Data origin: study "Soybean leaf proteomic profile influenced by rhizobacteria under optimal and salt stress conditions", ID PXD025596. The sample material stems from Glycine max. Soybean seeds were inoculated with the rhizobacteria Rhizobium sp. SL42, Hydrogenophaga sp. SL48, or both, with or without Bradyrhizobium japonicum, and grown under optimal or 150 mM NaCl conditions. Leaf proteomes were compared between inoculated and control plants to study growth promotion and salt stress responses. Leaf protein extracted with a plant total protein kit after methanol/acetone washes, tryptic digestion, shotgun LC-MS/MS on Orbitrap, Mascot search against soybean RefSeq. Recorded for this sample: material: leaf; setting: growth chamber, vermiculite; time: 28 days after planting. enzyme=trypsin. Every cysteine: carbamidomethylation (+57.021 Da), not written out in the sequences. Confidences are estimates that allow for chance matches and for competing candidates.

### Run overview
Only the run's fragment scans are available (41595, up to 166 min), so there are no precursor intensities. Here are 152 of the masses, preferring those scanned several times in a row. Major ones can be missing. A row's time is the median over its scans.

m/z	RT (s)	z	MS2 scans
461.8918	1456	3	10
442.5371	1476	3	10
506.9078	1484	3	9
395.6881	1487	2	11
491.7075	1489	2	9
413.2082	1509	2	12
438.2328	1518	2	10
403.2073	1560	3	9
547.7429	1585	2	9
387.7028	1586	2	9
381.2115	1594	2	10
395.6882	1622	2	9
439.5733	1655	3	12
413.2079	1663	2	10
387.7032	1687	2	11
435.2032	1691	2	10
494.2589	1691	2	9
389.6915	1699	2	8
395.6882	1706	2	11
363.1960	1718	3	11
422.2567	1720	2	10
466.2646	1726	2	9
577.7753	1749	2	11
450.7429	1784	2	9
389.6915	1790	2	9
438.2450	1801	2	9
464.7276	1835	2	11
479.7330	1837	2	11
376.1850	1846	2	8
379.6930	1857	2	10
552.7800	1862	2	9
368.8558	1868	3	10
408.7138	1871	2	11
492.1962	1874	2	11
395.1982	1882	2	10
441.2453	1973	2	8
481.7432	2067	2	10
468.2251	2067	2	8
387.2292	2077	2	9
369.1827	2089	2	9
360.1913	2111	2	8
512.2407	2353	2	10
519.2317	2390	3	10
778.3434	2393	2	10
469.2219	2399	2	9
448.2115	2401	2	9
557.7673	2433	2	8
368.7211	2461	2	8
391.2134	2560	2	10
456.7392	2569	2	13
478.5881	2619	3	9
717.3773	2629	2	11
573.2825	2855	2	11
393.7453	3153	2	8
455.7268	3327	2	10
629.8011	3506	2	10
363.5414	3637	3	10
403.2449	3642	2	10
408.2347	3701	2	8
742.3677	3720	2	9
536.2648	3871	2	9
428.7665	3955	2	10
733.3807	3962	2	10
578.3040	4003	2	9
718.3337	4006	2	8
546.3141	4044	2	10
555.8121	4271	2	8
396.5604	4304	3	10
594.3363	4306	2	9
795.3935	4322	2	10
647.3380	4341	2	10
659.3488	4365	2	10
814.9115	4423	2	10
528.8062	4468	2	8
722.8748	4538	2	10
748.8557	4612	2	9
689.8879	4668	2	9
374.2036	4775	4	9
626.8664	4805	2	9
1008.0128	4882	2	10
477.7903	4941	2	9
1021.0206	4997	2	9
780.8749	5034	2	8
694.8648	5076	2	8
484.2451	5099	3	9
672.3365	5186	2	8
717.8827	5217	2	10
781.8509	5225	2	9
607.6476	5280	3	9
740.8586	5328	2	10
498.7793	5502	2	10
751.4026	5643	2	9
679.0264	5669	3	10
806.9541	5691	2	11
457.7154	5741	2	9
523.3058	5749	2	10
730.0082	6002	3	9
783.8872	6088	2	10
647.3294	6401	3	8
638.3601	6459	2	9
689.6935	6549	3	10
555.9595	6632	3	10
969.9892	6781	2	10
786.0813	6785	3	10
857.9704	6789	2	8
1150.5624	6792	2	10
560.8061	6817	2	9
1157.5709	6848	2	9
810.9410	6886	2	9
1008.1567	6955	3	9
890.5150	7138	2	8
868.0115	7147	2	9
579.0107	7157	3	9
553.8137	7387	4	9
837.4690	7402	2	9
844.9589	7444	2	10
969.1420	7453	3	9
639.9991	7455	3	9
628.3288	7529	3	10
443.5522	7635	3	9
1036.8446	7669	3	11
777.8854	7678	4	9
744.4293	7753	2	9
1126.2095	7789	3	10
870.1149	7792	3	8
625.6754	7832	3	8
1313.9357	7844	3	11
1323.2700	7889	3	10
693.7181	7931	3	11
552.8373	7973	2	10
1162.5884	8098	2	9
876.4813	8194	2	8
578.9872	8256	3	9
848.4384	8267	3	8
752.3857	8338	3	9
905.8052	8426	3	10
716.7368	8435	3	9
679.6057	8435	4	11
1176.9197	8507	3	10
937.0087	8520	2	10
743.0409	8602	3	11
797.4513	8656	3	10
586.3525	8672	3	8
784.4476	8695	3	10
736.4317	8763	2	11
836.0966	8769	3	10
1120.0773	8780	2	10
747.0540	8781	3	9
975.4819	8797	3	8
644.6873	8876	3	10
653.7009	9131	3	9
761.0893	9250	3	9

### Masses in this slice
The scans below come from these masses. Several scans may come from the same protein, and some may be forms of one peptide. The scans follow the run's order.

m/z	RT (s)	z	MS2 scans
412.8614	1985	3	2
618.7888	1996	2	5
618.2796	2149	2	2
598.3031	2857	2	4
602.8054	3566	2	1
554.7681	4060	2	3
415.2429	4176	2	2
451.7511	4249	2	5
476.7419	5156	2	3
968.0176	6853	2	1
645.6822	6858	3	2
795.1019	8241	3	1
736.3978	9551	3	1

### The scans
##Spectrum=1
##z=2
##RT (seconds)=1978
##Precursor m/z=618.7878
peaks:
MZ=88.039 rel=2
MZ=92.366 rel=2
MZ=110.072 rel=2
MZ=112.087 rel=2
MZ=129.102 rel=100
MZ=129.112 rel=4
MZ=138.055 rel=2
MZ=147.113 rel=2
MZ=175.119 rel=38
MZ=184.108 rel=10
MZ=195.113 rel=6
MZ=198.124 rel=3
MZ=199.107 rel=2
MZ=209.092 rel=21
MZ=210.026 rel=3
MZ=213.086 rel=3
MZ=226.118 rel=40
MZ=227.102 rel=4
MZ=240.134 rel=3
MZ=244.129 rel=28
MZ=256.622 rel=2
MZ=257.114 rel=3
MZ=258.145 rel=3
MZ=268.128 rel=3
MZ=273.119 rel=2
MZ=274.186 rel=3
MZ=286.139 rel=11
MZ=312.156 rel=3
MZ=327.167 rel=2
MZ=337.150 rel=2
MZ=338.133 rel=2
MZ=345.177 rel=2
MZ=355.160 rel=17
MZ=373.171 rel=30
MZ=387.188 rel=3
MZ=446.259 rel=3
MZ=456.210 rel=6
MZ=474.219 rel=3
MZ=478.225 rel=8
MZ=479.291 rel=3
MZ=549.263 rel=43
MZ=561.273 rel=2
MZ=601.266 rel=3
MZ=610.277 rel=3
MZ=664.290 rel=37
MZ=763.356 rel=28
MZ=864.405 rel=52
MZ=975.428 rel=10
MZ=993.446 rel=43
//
Putative peptide: DKETVDASTDR, 0.99
Marked peaks: a_1 at 88.039; imm R-NH3 at 112.087; imm R at 129.112; y_1 at 175.119; b_2-H2O at 226.118; b_2-NH3 at 227.102; internal KE-H2O at 240.134; b_2 at 244.129; internal KE at 258.145; y_2-NH3 at 273.119; internal VDA at 286.139; a_3 at 345.177; b_3-H2O at 355.160; b_3 at 373.171; internal TVDA at 387.188; b_4-H2O at 456.210; b_4 at 474.219; y_4 at 478.225; y_5 at 549.263; y_10++ at 561.273; precursor-NH3++ at 610.277; y_6 at 664.290; y_7 at 763.356; y_8 at 864.405; y_9-H2O at 975.428; y_9 at 993.446

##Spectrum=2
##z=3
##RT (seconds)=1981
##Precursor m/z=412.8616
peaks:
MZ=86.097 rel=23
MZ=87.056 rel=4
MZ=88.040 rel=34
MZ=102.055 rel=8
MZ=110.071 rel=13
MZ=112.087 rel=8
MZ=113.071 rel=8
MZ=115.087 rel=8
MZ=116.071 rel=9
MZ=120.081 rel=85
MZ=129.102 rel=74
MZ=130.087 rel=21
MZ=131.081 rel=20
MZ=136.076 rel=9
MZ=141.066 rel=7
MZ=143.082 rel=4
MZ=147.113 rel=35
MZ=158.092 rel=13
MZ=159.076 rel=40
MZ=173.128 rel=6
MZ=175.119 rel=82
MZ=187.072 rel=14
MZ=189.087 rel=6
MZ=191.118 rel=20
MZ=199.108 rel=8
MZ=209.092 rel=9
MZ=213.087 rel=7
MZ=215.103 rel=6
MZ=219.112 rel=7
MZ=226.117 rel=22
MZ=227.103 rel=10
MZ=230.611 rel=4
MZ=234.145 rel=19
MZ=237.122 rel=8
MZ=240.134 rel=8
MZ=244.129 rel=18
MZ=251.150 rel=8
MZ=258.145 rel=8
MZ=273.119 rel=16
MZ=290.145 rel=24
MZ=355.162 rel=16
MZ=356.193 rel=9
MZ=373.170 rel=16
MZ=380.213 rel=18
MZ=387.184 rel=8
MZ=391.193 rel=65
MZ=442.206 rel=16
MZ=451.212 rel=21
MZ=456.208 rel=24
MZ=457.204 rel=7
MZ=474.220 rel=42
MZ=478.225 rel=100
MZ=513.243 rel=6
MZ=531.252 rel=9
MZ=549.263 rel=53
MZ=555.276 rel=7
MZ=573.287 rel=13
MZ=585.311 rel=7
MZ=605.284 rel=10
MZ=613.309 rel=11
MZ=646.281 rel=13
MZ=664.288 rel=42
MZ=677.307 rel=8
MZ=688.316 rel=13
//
The same neutral mass as scan 1, in a different charge state and at about the same time. Recurring here: scan 1's b_2, b_3, b_4, y_1, y_4, y_5 and y_6.
Putative peptide: DKETVDASTDR, 0.99
Marked peaks: a_1 at 88.040; imm E at 102.055; imm R-NH3 at 112.087; internal AS-CO at 131.081; internal AS-H2O at 141.066; y_1-NH3 at 158.092; internal AS at 159.076; y_1 at 175.119; internal DA at 187.072; internal ST at 189.087; internal VD at 215.103; b_2-H2O at 226.117; b_2-NH3 at 227.103; y_4-H2O++ at 230.611; internal KE-H2O at 240.134; b_2 at 244.129; internal KE at 258.145; y_2-NH3 at 273.119; y_2 at 290.145; b_3-H2O at 355.162; b_3 at 373.170; y_3 at 391.193; b_4-H2O at 456.208; b_4 at 474.220; y_4 at 478.225; y_5-H2O at 531.252; y_5 at 549.263; b_5-H2O at 555.276; b_5 at 573.287; y_6-H2O at 646.281; y_6 at 664.288; b_6 at 688.316

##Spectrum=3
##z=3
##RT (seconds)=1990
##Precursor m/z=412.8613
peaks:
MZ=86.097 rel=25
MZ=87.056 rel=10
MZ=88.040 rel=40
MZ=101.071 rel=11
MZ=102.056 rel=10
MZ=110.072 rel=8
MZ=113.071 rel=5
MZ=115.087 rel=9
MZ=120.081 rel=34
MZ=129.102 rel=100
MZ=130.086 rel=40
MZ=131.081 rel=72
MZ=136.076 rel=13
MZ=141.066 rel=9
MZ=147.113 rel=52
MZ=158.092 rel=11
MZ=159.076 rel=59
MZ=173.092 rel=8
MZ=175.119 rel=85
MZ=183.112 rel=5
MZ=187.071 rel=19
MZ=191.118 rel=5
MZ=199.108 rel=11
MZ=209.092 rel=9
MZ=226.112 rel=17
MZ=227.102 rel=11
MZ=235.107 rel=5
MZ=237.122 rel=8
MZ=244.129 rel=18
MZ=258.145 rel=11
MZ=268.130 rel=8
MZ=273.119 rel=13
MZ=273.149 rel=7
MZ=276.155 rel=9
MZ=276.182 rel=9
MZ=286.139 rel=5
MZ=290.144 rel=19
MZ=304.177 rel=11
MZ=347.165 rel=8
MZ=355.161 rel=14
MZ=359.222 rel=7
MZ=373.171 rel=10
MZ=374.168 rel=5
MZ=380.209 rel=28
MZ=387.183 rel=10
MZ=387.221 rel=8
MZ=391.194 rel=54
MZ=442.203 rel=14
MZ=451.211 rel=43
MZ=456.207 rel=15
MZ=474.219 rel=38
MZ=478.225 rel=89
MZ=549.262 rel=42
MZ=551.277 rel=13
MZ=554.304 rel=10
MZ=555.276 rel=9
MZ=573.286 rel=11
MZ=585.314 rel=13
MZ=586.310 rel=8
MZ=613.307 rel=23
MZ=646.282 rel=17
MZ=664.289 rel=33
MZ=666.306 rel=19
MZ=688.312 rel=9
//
The same precursor as scan 2 and at about the same time. The peaks in common include that scan's b_5, b_6, y_1, y_2, y_3, y_4, y_5 and y_6.
Putative peptide: DKETVDASTDR, 0.99
Marked peaks: a_1 at 88.040; imm E at 102.056; internal AS-CO at 131.081; internal AS-H2O at 141.066; y_1-NH3 at 158.092; internal AS at 159.076; y_1 at 175.119; internal DA at 187.071; b_2-NH3 at 227.102; b_2 at 244.129; internal KE at 258.145; y_2-NH3 at 273.119; internal VDA at 286.139; y_2 at 290.144; b_3-H2O at 355.161; b_3 at 373.171; y_3-NH3 at 374.168; y_3 at 391.194; b_4-H2O at 456.207; b_4 at 474.219; y_4 at 478.225; y_5 at 549.262; b_5-H2O at 555.276; b_5 at 573.286; y_6-H2O at 646.282; y_6 at 664.289; b_6 at 688.312

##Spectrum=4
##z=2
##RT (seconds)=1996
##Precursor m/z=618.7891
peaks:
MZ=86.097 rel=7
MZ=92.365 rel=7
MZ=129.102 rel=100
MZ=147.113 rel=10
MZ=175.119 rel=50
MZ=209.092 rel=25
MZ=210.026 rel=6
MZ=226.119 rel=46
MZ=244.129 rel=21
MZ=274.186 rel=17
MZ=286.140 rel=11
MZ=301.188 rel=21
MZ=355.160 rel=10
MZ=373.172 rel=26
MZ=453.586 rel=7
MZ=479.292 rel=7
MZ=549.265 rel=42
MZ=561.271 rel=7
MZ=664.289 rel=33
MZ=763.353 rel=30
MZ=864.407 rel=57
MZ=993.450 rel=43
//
The same neutral mass as scan 2, in a different charge state and at about the same time. Recurring here: that scan's b_2, b_3, y_1, y_5 and y_6.
Putative peptide: DKETVDASTDR, 0.99
Marked peaks: y_1 at 175.119; b_2-H2O at 226.119; b_2 at 244.129; internal VDA at 286.140; b_3-H2O at 355.160; b_3 at 373.172; y_5 at 549.265; y_10++ at 561.271; y_6 at 664.289; y_7 at 763.353; y_8 at 864.407; y_9 at 993.450

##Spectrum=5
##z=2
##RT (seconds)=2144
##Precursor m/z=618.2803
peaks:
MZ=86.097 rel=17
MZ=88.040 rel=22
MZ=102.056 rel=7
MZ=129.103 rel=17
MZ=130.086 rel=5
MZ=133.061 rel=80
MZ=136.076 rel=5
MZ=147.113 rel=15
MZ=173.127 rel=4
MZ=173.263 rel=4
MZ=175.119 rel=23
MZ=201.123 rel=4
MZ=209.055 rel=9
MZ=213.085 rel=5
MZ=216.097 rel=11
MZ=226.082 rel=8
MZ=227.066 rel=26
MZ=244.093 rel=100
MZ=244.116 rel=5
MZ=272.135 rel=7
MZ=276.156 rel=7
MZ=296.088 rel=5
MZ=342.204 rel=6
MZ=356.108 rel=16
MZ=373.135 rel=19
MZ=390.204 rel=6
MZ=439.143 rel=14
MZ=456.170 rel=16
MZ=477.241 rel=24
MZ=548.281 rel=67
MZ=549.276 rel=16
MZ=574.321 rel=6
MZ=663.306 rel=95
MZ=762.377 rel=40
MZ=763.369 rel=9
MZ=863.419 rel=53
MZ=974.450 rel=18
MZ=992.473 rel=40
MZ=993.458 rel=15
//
Putative peptide: DQETVDASTNR, 0.99
Marked peaks: a_1 at 88.040; imm E at 102.056; internal TV-CO at 173.127; y_1 at 175.119; internal TV at 201.123; a_2 at 216.097; b_2-H2O at 226.082; b_2-NH3 at 227.066; b_2 at 244.093; y_2-NH3 at 272.135; b_3-NH3 at 356.108; b_3 at 373.135; b_4-H2O at 456.170; y_4 at 477.241; y_5 at 548.281; y_6 at 663.306; y_7 at 762.377; y_8 at 863.419; y_9-H2O at 974.450; y_9 at 992.473

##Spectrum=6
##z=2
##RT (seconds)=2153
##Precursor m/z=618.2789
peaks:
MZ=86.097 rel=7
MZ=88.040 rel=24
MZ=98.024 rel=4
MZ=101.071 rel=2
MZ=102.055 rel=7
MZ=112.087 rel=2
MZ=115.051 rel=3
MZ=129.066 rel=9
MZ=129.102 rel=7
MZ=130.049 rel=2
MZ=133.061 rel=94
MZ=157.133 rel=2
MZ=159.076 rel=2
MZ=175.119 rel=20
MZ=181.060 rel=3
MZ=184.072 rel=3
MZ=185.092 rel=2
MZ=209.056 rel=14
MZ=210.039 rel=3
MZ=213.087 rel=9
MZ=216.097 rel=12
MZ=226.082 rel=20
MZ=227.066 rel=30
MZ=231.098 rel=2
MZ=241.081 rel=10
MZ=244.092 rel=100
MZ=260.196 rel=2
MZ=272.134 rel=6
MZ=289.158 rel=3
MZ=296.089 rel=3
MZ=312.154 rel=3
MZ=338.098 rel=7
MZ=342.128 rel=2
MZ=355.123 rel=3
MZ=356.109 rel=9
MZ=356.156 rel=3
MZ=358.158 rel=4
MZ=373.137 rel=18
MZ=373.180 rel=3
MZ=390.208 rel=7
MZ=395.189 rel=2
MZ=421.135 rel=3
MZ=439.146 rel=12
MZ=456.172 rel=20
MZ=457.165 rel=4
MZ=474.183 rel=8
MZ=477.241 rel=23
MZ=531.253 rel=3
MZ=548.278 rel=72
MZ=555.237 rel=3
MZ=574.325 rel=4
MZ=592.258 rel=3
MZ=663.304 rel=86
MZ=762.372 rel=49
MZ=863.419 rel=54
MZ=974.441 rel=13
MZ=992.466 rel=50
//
The same precursor as scan 5 and at about the same time. Recurring here: that scan's b_3, y_1, y_4, y_5, y_6, y_7, y_8 and y_9.
Putative peptide: DQETVDASTNR, 0.99
Marked peaks: a_1 at 88.040; imm Q at 101.071; imm E at 102.055; imm R-NH3 at 112.087; internal AS at 159.076; y_1 at 175.119; internal ET-H2O at 213.087; a_2 at 216.097; b_2-H2O at 226.082; b_2-NH3 at 227.066; internal ET at 231.098; b_2 at 244.092; y_2-NH3 at 272.134; y_2 at 289.158; b_3-H2O at 355.123; b_3-NH3 at 356.109; b_3 at 373.137; y_3-NH3 at 373.180; y_3 at 390.208; b_4-H2O at 456.172; b_4 at 474.183; y_4 at 477.241; y_5-NH3 at 531.253; y_5 at 548.278; b_5-H2O at 555.237; y_6 at 663.304; y_7 at 762.372; y_8 at 863.419; y_9 at 992.466

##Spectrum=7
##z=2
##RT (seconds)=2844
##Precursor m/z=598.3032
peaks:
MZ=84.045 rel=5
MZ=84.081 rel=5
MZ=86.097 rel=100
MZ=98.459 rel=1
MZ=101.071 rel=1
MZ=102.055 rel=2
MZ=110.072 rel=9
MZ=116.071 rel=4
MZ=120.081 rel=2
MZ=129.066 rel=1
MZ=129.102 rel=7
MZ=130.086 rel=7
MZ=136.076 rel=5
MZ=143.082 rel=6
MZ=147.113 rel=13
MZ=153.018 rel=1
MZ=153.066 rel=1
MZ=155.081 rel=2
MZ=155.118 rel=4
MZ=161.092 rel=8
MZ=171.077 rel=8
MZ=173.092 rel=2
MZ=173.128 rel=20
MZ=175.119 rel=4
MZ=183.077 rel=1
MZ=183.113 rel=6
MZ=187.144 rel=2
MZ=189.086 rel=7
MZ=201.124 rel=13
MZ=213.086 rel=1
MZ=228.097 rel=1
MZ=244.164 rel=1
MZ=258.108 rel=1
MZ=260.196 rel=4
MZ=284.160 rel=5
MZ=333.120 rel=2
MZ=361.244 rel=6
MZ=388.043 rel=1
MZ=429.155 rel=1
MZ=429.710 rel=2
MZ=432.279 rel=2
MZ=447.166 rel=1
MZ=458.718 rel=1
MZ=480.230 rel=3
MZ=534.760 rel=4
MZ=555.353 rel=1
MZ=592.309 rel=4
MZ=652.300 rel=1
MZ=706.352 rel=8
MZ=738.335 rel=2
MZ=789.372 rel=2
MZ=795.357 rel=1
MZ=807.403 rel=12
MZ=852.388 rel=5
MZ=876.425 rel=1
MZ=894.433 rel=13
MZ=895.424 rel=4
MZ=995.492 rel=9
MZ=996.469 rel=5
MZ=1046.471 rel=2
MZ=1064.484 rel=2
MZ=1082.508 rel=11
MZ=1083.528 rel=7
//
Putative peptide: ISTSTNCATIK, 0.99
Marked peaks: imm K-NH3 at 84.081; imm L/I at 86.097; y_1-H2O at 129.102; y_1-NH3 at 130.086; y_1 at 147.113; internal AT-H2O at 155.081; internal ST-CO at 161.092; internal ST-H2O at 171.077; internal AT at 173.092; a_2 at 173.128; b_2-H2O at 183.113; internal ST at 189.086; b_2 at 201.124; y_2 at 260.196; b_3-H2O at 284.160; internal CAT at 333.120; y_3 at 361.244; y_4 at 432.279; internal TNCA at 447.166; y_5 at 592.309; y_6 at 706.352; y_7 at 807.403; y_8-H2O at 876.425; y_8 at 894.433; y_9 at 995.492; y_10 at 1082.508

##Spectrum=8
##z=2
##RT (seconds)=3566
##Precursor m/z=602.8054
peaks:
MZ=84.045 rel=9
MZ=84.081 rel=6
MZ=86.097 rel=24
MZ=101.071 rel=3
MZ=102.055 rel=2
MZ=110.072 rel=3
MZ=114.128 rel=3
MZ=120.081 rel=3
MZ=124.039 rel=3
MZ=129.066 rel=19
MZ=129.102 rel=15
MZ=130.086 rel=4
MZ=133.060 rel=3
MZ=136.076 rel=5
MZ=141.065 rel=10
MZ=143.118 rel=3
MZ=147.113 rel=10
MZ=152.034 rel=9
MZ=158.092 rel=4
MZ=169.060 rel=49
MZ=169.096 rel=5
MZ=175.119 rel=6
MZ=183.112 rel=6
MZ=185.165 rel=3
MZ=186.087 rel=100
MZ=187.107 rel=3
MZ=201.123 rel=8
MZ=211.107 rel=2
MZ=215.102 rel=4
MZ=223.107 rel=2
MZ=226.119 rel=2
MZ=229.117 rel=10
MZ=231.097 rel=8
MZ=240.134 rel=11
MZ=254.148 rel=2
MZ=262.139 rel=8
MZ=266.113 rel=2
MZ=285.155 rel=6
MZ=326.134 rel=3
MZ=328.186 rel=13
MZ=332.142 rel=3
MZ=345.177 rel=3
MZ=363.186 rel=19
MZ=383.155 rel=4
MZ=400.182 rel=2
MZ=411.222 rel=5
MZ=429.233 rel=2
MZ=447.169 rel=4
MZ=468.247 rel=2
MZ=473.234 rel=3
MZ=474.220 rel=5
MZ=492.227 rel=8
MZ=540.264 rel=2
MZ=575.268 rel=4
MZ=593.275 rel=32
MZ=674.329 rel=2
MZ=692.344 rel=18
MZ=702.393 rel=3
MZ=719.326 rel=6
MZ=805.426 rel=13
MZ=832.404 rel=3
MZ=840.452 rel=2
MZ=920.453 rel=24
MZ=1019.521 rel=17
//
Putative peptide: GQVDLVTETDK, 0.99
Marked peaks: imm E-H2O at 84.045; imm K-NH3 at 84.081; imm L/I at 86.097; imm Q at 101.071; imm E at 102.055; y_1-H2O at 129.102; y_1-NH3 at 130.086; y_1 at 147.113; a_2 at 158.092; b_2-NH3 at 169.060; internal VT-H2O at 183.112; b_2 at 186.087; internal VD-CO at 187.107; internal VT at 201.123; internal VD at 215.102; internal DL at 229.117; internal TE at 231.097; y_2 at 262.139; b_3 at 285.155; internal VDL at 328.186; internal TET at 332.142; y_3-H2O at 345.177; y_3 at 363.186; b_4-NH3 at 383.155; b_4 at 400.182; internal DLVT at 429.233; internal TETD at 447.169; y_4-H2O at 474.220; y_4 at 492.227; y_5-H2O at 575.268; y_5 at 593.275; y_6-H2O at 674.329; y_6 at 692.344; y_7 at 805.426; y_8 at 920.453; y_9 at 1019.521

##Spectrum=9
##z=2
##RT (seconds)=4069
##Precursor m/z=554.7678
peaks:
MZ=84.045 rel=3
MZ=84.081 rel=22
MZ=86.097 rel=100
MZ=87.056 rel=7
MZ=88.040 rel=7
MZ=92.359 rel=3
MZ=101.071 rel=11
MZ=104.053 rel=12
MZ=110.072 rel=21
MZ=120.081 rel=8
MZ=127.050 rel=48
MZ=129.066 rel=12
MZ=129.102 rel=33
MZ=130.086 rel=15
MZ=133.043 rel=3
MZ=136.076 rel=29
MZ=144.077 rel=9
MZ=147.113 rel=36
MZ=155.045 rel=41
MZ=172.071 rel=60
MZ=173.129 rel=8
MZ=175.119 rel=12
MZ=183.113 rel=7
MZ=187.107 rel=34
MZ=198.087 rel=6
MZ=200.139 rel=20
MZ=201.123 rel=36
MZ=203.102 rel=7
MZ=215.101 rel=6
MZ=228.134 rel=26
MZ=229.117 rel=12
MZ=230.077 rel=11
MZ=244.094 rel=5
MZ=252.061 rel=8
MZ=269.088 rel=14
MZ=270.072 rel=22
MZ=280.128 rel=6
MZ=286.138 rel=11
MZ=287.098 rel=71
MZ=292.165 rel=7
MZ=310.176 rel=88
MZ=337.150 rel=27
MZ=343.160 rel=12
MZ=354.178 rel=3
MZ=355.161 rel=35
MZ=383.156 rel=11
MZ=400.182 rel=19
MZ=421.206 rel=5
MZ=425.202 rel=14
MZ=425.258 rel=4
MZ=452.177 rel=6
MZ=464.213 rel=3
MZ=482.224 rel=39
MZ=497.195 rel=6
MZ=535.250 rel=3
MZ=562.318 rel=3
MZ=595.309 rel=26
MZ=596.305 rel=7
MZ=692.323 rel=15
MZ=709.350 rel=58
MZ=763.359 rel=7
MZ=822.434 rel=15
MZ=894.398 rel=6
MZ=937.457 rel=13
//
Putative peptide: GNDINLGDYK, 0.99
Marked peaks: imm K-NH3 at 84.081; imm L/I at 86.097; imm N at 87.056; imm D at 88.040; y_1-H2O at 129.102; y_1-NH3 at 130.086; imm Y at 136.076; a_2 at 144.077; y_1 at 147.113; b_2-NH3 at 155.045; b_2 at 172.071; internal IN-CO at 200.139; internal DI-CO at 201.123; internal IN at 228.134; internal DI at 229.117; internal ND at 230.077; b_3-H2O at 269.088; b_3-NH3 at 270.072; internal LGD at 286.138; b_3 at 287.098; y_2-H2O at 292.165; y_2 at 310.176; internal NDI at 343.160; b_4-NH3 at 383.156; b_4 at 400.182; y_3 at 425.202; y_4-H2O at 464.213; y_4 at 482.224; b_5-NH3 at 497.195; y_5 at 595.309; y_6-NH3 at 692.323; y_6 at 709.350; y_7 at 822.434; y_8 at 937.457

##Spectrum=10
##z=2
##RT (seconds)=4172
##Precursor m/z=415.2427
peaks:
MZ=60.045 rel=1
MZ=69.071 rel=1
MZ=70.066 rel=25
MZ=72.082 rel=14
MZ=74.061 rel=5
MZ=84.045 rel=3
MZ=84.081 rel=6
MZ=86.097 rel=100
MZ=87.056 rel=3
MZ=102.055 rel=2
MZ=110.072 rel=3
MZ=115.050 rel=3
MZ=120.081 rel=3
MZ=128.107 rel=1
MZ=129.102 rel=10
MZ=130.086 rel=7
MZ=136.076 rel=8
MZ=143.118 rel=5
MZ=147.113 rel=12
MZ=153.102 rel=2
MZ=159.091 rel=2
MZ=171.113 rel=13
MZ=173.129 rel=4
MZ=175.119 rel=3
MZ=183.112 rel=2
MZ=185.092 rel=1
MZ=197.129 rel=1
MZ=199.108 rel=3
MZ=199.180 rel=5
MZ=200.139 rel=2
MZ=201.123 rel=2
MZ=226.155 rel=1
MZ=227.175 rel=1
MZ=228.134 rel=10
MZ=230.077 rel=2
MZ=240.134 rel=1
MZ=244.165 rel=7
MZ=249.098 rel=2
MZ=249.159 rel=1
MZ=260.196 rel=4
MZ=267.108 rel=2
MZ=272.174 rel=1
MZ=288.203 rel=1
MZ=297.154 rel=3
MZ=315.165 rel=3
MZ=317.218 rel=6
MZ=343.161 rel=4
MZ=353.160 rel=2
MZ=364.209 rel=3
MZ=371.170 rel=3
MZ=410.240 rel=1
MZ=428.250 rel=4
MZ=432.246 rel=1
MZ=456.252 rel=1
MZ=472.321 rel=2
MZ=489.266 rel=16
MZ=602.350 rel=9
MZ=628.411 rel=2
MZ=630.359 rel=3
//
Putative peptide: GGLLGDGIK, 0.99
Marked peaks: imm K-NH3 at 84.081; imm L/I at 86.097; a_2 at 87.056; b_2 at 115.050; y_1-H2O at 129.102; y_1-NH3 at 130.086; internal GL-CO at 143.118; y_1 at 147.113; internal GL at 171.113; internal LL-CO at 199.180; a_3 at 200.139; internal LL at 227.175; b_3 at 228.134; internal GDG at 230.077; y_2 at 260.196; y_3 at 317.218; internal LGDG at 343.161; y_4 at 432.246; y_5 at 489.266; y_6 at 602.350

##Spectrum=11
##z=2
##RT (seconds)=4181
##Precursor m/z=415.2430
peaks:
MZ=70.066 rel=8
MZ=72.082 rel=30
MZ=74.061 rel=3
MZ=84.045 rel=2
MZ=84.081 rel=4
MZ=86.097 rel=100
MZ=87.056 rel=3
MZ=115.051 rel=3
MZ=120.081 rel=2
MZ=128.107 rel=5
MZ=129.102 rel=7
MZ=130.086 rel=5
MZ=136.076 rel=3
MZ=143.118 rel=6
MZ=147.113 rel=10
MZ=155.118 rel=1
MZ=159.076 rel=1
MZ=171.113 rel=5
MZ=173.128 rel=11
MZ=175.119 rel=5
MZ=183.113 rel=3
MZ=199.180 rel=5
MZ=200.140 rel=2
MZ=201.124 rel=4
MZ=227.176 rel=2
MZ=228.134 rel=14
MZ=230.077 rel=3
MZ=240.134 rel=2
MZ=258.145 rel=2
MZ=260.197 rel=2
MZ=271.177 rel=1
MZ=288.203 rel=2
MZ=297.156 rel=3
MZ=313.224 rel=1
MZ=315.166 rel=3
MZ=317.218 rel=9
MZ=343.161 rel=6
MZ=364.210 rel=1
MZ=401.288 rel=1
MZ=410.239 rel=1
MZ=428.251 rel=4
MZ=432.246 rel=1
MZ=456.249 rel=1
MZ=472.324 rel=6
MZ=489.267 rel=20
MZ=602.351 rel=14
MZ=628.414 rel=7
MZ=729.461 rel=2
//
The same precursor as scan 10 and at about the same time. Shared peaks include scan 10's b_2, b_3, y_1, y_2, y_3, y_4, y_5 and y_6.
Putative peptide: GGLLGDGIK, 0.99
Marked peaks: imm K-NH3 at 84.081; imm L/I at 86.097; a_2 at 87.056; b_2 at 115.051; y_1-H2O at 129.102; y_1-NH3 at 130.086; internal GL-CO at 143.118; y_1 at 147.113; internal GL at 171.113; internal LL-CO at 199.180; a_3 at 200.140; internal LL at 227.176; b_3 at 228.134; internal GDG at 230.077; y_2 at 260.197; y_3 at 317.218; internal LGDG at 343.161; y_4 at 432.246; y_5 at 489.267; y_6 at 602.351
Probably mixed in: VTGVAILR [z=2] - y_1 at 175.119; b_2 at 201.124; b_3 at 258.145; y_2 at 288.203; y_3 at 401.288; b_5 at 428.251; y_4 at 472.324; y_6 at 628.414; y_7 at 729.461

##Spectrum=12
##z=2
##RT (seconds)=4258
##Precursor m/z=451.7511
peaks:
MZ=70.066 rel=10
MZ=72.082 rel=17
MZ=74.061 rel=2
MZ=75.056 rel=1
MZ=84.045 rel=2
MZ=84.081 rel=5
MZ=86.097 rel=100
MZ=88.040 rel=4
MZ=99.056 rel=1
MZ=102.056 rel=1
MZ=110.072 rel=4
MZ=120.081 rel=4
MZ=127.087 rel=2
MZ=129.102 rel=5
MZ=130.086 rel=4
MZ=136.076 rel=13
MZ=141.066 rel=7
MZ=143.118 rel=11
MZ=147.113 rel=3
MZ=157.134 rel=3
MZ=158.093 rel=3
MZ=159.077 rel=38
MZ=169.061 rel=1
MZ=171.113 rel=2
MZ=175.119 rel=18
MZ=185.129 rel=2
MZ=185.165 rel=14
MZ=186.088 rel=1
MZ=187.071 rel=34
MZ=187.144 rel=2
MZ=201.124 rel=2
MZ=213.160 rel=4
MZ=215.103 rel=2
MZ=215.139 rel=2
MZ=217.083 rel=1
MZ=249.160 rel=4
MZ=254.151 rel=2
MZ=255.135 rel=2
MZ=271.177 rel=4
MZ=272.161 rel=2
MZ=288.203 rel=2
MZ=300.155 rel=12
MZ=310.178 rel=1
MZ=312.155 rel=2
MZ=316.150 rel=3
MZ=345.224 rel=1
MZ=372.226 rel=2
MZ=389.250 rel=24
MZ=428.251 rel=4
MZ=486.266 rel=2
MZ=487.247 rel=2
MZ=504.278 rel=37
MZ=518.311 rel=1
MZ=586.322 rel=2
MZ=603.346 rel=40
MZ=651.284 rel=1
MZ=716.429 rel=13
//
Putative peptide: DALVDTLR, 0.99
Marked peaks: imm V at 72.082; imm T at 74.061; imm L/I at 86.097; a_1 at 88.040; internal AL-CO at 157.134; y_1-NH3 at 158.093; a_2 at 159.077; b_2-H2O at 169.061; y_1 at 175.119; internal AL at 185.129; internal LV-CO at 185.165; b_2 at 187.071; internal TL-CO at 187.144; internal LV at 213.160; internal VD at 215.103; internal TL at 215.139; internal DT at 217.083; y_2-NH3 at 271.177; a_3 at 272.161; y_2 at 288.203; b_3 at 300.155; internal VDT at 316.150; y_3-NH3 at 372.226; y_3 at 389.250; y_4-H2O at 486.266; y_4-NH3 at 487.247; y_4 at 504.278; y_5-NH3 at 586.322; y_5 at 603.346; y_6 at 716.429

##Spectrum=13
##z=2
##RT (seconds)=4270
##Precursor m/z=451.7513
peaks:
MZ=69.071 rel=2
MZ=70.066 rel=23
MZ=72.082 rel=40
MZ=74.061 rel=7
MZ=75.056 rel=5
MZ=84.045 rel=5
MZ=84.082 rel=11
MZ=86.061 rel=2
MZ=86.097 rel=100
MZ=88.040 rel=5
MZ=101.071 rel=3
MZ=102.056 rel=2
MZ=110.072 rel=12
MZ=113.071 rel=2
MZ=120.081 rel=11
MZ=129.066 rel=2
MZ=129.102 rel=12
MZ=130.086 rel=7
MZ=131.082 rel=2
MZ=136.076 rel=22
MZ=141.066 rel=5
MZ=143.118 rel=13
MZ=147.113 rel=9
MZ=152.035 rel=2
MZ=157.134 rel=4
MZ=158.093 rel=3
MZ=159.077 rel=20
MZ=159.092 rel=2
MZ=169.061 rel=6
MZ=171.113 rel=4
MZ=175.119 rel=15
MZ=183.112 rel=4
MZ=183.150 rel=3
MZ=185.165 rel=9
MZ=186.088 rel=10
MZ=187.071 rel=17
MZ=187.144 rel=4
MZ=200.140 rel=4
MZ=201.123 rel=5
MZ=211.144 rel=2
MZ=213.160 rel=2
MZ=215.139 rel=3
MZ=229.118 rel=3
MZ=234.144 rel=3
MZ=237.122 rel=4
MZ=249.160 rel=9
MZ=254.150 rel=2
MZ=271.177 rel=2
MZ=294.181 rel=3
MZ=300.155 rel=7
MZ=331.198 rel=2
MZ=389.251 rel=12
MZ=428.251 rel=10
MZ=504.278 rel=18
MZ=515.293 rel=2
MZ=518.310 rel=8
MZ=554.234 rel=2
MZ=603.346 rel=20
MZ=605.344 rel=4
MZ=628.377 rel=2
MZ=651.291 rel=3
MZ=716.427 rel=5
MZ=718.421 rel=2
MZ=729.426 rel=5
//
The same precursor as scan 12 and at about the same time. Recurring here: that scan's b_2, b_3, y_1, y_3, y_4, y_5 and y_6.
Putative peptide: DALVDTLR, 0.99
Marked peaks: imm V at 72.082; imm T at 74.061; imm L/I at 86.097; a_1 at 88.040; y_1-NH3 at 158.093; a_2 at 159.077; b_2-H2O at 169.061; y_1 at 175.119; internal LV-CO at 185.165; b_2 at 187.071; internal TL-CO at 187.144; internal LV at 213.160; internal TL at 215.139; y_2-NH3 at 271.177; b_3 at 300.155; y_3 at 389.251; y_4 at 504.278; y_5 at 603.346; y_6 at 716.427

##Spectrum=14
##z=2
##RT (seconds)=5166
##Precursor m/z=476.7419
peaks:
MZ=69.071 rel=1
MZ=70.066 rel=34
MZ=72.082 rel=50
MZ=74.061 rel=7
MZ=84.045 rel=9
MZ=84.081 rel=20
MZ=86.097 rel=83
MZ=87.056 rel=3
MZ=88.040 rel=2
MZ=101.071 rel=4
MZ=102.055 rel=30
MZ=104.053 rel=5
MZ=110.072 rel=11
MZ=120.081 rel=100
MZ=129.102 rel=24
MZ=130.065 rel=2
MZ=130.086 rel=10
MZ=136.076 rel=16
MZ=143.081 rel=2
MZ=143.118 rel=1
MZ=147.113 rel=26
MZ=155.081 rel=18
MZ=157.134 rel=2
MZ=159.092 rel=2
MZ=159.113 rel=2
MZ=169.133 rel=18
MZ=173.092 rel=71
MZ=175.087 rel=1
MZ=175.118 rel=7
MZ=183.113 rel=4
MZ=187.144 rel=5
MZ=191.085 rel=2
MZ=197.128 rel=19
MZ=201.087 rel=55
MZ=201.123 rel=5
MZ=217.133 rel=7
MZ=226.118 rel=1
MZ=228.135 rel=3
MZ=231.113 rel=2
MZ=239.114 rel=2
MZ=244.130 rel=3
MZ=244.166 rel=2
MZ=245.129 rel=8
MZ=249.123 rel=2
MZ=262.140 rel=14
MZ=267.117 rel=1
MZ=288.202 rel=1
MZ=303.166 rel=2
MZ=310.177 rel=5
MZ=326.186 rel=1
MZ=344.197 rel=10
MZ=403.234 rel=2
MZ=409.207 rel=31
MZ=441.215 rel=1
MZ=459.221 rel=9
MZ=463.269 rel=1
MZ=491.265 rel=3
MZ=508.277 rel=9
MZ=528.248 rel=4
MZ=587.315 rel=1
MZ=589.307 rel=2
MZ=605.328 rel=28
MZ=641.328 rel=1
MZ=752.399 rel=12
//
Putative peptide: AEFPVFDK, 0.99
Marked peaks: imm P at 70.066; imm V at 72.082; imm E-H2O at 84.045; imm K-NH3 at 84.081; imm D at 88.040; imm E at 102.055; imm F at 120.081; y_1-H2O at 129.102; y_1-NH3 at 130.086; y_1 at 147.113; internal PV-CO at 169.133; a_2 at 173.092; internal PV at 197.128; b_2 at 201.087; internal FP-CO at 217.133; y_2-H2O at 244.130; internal FP at 245.129; y_2 at 262.140; y_5++ at 303.166; internal FPV at 344.197; y_3 at 409.207; internal PVFD at 459.221; internal FPVF at 491.265; y_4 at 508.277; y_5-H2O at 587.315; y_5 at 605.328; y_6 at 752.399

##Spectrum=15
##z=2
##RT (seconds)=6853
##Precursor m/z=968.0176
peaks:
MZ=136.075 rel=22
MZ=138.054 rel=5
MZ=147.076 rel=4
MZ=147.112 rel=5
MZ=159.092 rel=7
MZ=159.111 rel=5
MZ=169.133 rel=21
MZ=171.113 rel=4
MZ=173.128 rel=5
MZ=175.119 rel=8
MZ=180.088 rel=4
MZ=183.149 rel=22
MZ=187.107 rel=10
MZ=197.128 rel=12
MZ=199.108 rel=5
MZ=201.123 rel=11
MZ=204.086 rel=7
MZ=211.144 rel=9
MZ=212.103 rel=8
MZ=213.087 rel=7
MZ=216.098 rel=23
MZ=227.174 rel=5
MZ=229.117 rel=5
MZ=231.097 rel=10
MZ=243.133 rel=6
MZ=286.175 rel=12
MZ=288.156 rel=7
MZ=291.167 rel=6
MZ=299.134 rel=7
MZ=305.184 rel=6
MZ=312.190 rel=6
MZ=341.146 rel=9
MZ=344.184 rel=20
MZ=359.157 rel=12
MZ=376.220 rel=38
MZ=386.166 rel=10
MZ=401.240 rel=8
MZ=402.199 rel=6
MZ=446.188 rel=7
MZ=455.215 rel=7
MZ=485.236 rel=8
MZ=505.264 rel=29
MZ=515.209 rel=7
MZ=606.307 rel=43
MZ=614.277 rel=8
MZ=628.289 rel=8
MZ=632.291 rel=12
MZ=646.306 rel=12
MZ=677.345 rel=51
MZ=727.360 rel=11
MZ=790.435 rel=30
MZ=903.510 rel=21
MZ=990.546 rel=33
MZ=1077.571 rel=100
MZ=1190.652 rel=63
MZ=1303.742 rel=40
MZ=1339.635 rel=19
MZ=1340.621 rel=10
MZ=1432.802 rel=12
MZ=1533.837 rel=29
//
Putative peptide: VSSQTELISSLLATEAGTK, 0.99
Marked peaks: y_1 at 147.112; a_2 at 159.111; internal IS-CO at 173.128; b_2 at 187.107; internal IS at 201.123; internal TE-H2O at 213.087; internal SQ at 216.098; internal LI at 227.174; internal TE at 231.097; internal EL at 243.133; internal LAT at 286.175; y_3-NH3 at 288.156; y_3 at 305.184; internal QTE-H2O at 341.146; internal TEL at 344.184; internal QTE at 359.157; y_4 at 376.220; internal LISS at 401.240; b_4 at 402.199; internal SQTE at 446.188; b_5-H2O at 485.236; y_5 at 505.264; y_6 at 606.307; b_6-H2O at 614.277; b_6 at 632.291; y_7 at 677.345; b_7-H2O at 727.360; y_8 at 790.435; y_9 at 903.510; y_10 at 990.546; y_11 at 1077.571; y_12 at 1190.652; y_13 at 1303.742; y_14 at 1432.802; y_15 at 1533.837

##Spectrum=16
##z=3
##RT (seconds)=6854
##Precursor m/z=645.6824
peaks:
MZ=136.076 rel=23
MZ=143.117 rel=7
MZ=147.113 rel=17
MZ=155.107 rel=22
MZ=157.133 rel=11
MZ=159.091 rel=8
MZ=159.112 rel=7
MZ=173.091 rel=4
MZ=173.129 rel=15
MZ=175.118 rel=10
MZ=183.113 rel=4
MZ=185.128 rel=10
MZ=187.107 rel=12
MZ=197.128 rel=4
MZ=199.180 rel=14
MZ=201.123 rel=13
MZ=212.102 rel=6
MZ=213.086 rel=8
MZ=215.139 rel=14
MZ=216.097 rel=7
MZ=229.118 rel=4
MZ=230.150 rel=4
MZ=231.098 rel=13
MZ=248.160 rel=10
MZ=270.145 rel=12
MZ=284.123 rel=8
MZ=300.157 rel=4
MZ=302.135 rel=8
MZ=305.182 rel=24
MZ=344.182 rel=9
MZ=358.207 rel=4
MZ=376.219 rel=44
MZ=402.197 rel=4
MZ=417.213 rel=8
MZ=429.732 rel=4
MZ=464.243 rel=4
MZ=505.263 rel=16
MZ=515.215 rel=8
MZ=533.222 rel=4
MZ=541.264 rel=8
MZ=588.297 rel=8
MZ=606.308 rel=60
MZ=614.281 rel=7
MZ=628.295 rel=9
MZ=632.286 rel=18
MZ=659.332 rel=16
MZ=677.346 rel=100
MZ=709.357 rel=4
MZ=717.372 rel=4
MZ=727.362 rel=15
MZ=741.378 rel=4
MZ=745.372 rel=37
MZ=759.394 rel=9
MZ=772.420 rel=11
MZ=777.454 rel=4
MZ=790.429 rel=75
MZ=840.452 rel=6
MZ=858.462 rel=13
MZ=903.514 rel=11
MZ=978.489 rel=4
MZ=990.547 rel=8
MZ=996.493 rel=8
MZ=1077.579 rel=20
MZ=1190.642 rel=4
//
Same neutral mass as scan 15, in a different charge state and at about the same time. Shared peaks include that scan's y_4, y_5, y_6, y_7, y_8, y_9, y_10 and y_11.
Putative peptide: VSSQTELISSLLATEAGTK, 0.99
Marked peaks: y_1 at 147.113; internal LA-CO at 157.133; a_2 at 159.112; internal AT at 173.091; internal IS-CO at 173.129; internal IS-H2O at 183.113; internal LA at 185.128; b_2 at 187.107; internal IS at 201.123; internal TE-H2O at 213.086; internal SQ at 216.097; y_2-H2O at 230.150; internal TE at 231.098; y_2 at 248.160; internal ATE-H2O at 284.123; internal ATE at 302.135; y_3 at 305.182; internal TEL at 344.182; y_4-H2O at 358.207; y_4 at 376.219; b_4 at 402.197; y_5 at 505.263; y_6-H2O at 588.297; y_6 at 606.308; b_6-H2O at 614.281; b_6 at 632.286; y_7-H2O at 659.332; y_7 at 677.346; a_7 at 717.372; b_7-H2O at 727.362; b_7 at 745.372; y_8-H2O at 772.420; y_8 at 790.429; b_8-H2O at 840.452; b_8 at 858.462; y_9 at 903.514; y_10 at 990.547; y_11 at 1077.579

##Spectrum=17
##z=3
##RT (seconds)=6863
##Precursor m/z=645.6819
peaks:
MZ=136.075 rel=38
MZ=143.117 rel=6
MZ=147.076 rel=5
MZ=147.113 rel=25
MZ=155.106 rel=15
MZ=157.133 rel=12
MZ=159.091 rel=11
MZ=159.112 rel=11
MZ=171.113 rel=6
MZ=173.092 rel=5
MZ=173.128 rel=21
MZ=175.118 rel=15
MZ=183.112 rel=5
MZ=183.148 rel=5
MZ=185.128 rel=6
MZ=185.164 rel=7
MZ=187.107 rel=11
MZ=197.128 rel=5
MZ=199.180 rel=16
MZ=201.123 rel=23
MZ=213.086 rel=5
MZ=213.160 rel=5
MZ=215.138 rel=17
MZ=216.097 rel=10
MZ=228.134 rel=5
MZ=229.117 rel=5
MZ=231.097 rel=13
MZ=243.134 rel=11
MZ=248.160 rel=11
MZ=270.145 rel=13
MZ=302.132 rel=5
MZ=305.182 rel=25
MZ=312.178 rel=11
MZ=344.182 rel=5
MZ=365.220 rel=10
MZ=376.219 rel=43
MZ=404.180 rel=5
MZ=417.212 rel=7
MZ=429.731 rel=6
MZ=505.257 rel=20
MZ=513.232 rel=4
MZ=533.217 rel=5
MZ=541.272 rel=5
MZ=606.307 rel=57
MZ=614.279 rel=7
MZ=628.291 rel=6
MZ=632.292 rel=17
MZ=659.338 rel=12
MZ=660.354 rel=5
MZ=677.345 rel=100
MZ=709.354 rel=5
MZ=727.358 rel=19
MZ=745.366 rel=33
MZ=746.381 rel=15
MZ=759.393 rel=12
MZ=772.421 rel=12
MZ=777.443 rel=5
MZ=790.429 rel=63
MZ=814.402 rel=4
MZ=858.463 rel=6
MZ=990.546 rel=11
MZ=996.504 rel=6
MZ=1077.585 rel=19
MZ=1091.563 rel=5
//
The same precursor as scan 16 and at about the same time. Shared peaks include scan 16's y_3, y_4, y_5, y_6, y_7, y_8, y_10 and y_11.
Putative peptide: VSSQTELISSLLATEAGTK, 0.99
Marked peaks: y_1 at 147.113; internal LA-CO at 157.133; a_2 at 159.112; internal AT at 173.092; internal IS-CO at 173.128; internal IS-H2O at 183.112; internal LA at 185.128; b_2 at 187.107; internal IS at 201.123; internal TE-H2O at 213.086; internal EL-CO at 215.138; internal SQ at 216.097; internal TE at 231.097; internal EL at 243.134; y_2 at 248.160; internal ATE at 302.132; y_3 at 305.182; internal TEL at 344.182; y_4 at 376.219; internal SSQT at 404.180; y_5 at 505.257; y_6 at 606.307; b_6-H2O at 614.279; b_6 at 632.292; y_7-H2O at 659.338; y_7 at 677.345; b_7-H2O at 727.358; b_7 at 745.366; y_8-H2O at 772.421; y_8 at 790.429; b_8 at 858.463; y_10 at 990.546; y_11 at 1077.585

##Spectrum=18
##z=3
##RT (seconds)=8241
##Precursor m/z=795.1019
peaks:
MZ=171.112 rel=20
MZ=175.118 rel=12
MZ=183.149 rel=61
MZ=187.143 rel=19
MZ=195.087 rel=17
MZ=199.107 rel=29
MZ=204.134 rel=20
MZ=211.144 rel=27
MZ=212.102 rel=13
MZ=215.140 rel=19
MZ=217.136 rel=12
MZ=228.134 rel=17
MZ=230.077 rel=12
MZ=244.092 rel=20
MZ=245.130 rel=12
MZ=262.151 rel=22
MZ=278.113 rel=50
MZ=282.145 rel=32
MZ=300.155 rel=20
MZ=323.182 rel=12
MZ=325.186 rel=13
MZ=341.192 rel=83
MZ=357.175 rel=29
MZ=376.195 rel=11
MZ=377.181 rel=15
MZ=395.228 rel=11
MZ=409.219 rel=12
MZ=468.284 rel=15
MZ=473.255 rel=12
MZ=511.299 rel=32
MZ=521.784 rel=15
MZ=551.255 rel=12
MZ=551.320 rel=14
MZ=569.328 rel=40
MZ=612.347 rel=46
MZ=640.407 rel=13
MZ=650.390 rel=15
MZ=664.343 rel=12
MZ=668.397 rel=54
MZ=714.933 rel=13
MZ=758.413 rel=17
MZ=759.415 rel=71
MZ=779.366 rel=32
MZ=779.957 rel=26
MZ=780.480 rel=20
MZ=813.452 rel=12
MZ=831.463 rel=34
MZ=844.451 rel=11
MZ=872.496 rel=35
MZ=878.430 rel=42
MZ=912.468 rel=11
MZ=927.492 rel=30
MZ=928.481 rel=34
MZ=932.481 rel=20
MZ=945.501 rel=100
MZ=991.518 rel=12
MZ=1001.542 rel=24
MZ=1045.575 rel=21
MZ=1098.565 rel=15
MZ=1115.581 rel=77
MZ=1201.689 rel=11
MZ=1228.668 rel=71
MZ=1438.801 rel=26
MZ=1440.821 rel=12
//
Putative peptide: TPTIGVVYNPIINELFTGIHGK, 0.98
Marked peaks: a_2 at 171.112; internal PI-CO at 183.149; internal TI-CO at 187.143; internal HG at 195.087; b_2 at 199.107; y_2 at 204.134; internal PI at 211.144; internal NP at 212.102; internal TI at 215.140; internal IN at 228.134; internal NE at 244.092; internal YN at 278.113; b_3-H2O at 282.145; b_3 at 300.155; y_3-H2O at 323.182; internal NPI at 325.186; y_3 at 341.192; internal INE at 357.175; internal VYN at 377.181; b_4-H2O at 395.228; internal TGIH at 409.219; internal PTIGV at 468.284; y_5 at 511.299; b_6-H2O at 551.320; b_6 at 569.328; y_6 at 612.347; b_7-H2O at 650.390; b_7 at 668.397; y_7 at 759.415; b_8-H2O at 813.452; b_8 at 831.463; y_8 at 872.496; b_9-H2O at 927.492; b_9-NH3 at 928.481; b_9 at 945.501; y_9 at 1001.542; y_10-NH3 at 1098.565; y_10 at 1115.581; y_11 at 1228.668; y_13 at 1438.801

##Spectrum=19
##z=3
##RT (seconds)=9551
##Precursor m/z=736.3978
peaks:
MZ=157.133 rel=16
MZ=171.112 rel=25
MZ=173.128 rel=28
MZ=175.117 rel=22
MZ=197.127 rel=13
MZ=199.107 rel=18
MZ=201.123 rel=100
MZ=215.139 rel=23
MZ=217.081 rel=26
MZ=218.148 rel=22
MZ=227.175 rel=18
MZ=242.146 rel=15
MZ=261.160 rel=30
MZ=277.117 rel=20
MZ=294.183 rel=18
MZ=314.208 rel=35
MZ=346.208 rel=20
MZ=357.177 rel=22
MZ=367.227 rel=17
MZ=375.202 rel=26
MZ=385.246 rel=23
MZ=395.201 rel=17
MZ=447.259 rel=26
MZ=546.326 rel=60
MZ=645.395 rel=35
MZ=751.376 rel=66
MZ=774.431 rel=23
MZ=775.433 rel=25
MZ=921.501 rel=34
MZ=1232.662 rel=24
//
Putative peptide: LFNMINELPTIFEVVTGAAK, 0.90
Marked peaks: internal PT-CO at 171.112; internal TI-H2O at 197.127; internal PT at 199.107; y_2-NH3 at 201.123; internal TI at 215.139; y_2 at 218.148; b_2 at 261.160; internal FE at 277.117; y_4 at 346.208; internal INE at 357.177; b_3 at 375.202; y_5 at 447.259; y_6 at 546.326; y_7 at 645.395; y_8 at 774.431; y_9 at 921.501

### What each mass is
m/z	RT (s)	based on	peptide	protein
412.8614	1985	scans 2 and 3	DKETVDASTDR	Inositol-1-monophosphatase (I1MFP3)
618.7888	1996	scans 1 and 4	DKETVDASTDR	Inositol-1-monophosphatase (I1MFP3)
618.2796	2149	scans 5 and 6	DQETVDASTNR	a variant or close relative of Inositol-1-monophosphatase (I1MFP3)
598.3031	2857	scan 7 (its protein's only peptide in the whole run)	ISTSTNCATIK	Non-specific lipid-transfer protein (C6TFC1) (rests on one peptide)
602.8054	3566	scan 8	GQVDLVTETDK	Inositol-1-monophosphatase (I1MFP3)
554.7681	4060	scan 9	GNDINLGDYK	Glutathione peroxidase (I1KP94)
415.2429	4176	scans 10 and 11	GGLLGDGIK	Glutathione peroxidase (I1KP94)
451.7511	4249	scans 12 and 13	DALVDTLR	Inositol-1-monophosphatase (I1MFP3)
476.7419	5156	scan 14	AEFPVFDK	Glutathione peroxidase (I1KP94)
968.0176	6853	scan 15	VSSQTELISSLLATEAGTK	Inositol-1-monophosphatase (I1MFP3)
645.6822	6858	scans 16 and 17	VSSQTELISSLLATEAGTK	Inositol-1-monophosphatase (I1MFP3)
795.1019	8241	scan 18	TPTIGVVYNPIINELFTGIHGK	Inositol-1-monophosphatase (I1MFP3)
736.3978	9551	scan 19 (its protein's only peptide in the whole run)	LFNMINELPTIFEVVTGAAK	PHD finger protein ALFIN-LIKE (Q06A73) (rests on one peptide)

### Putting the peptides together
- Scans 1, 2, 3, 4, 5, 6, 8, 12, 13, 15, 16, 17 and 18: 6 peptides of Inositol-1-monophosphatase (LOC100817591, I1MFP3) or of its close relatives.
- Scans 9, 10, 11 and 14: 3 peptides of Glutathione peroxidase (LOC100306295, I1KP94). These scans cover residues 78-87, 153-160 and 180-188 of its 225 residues.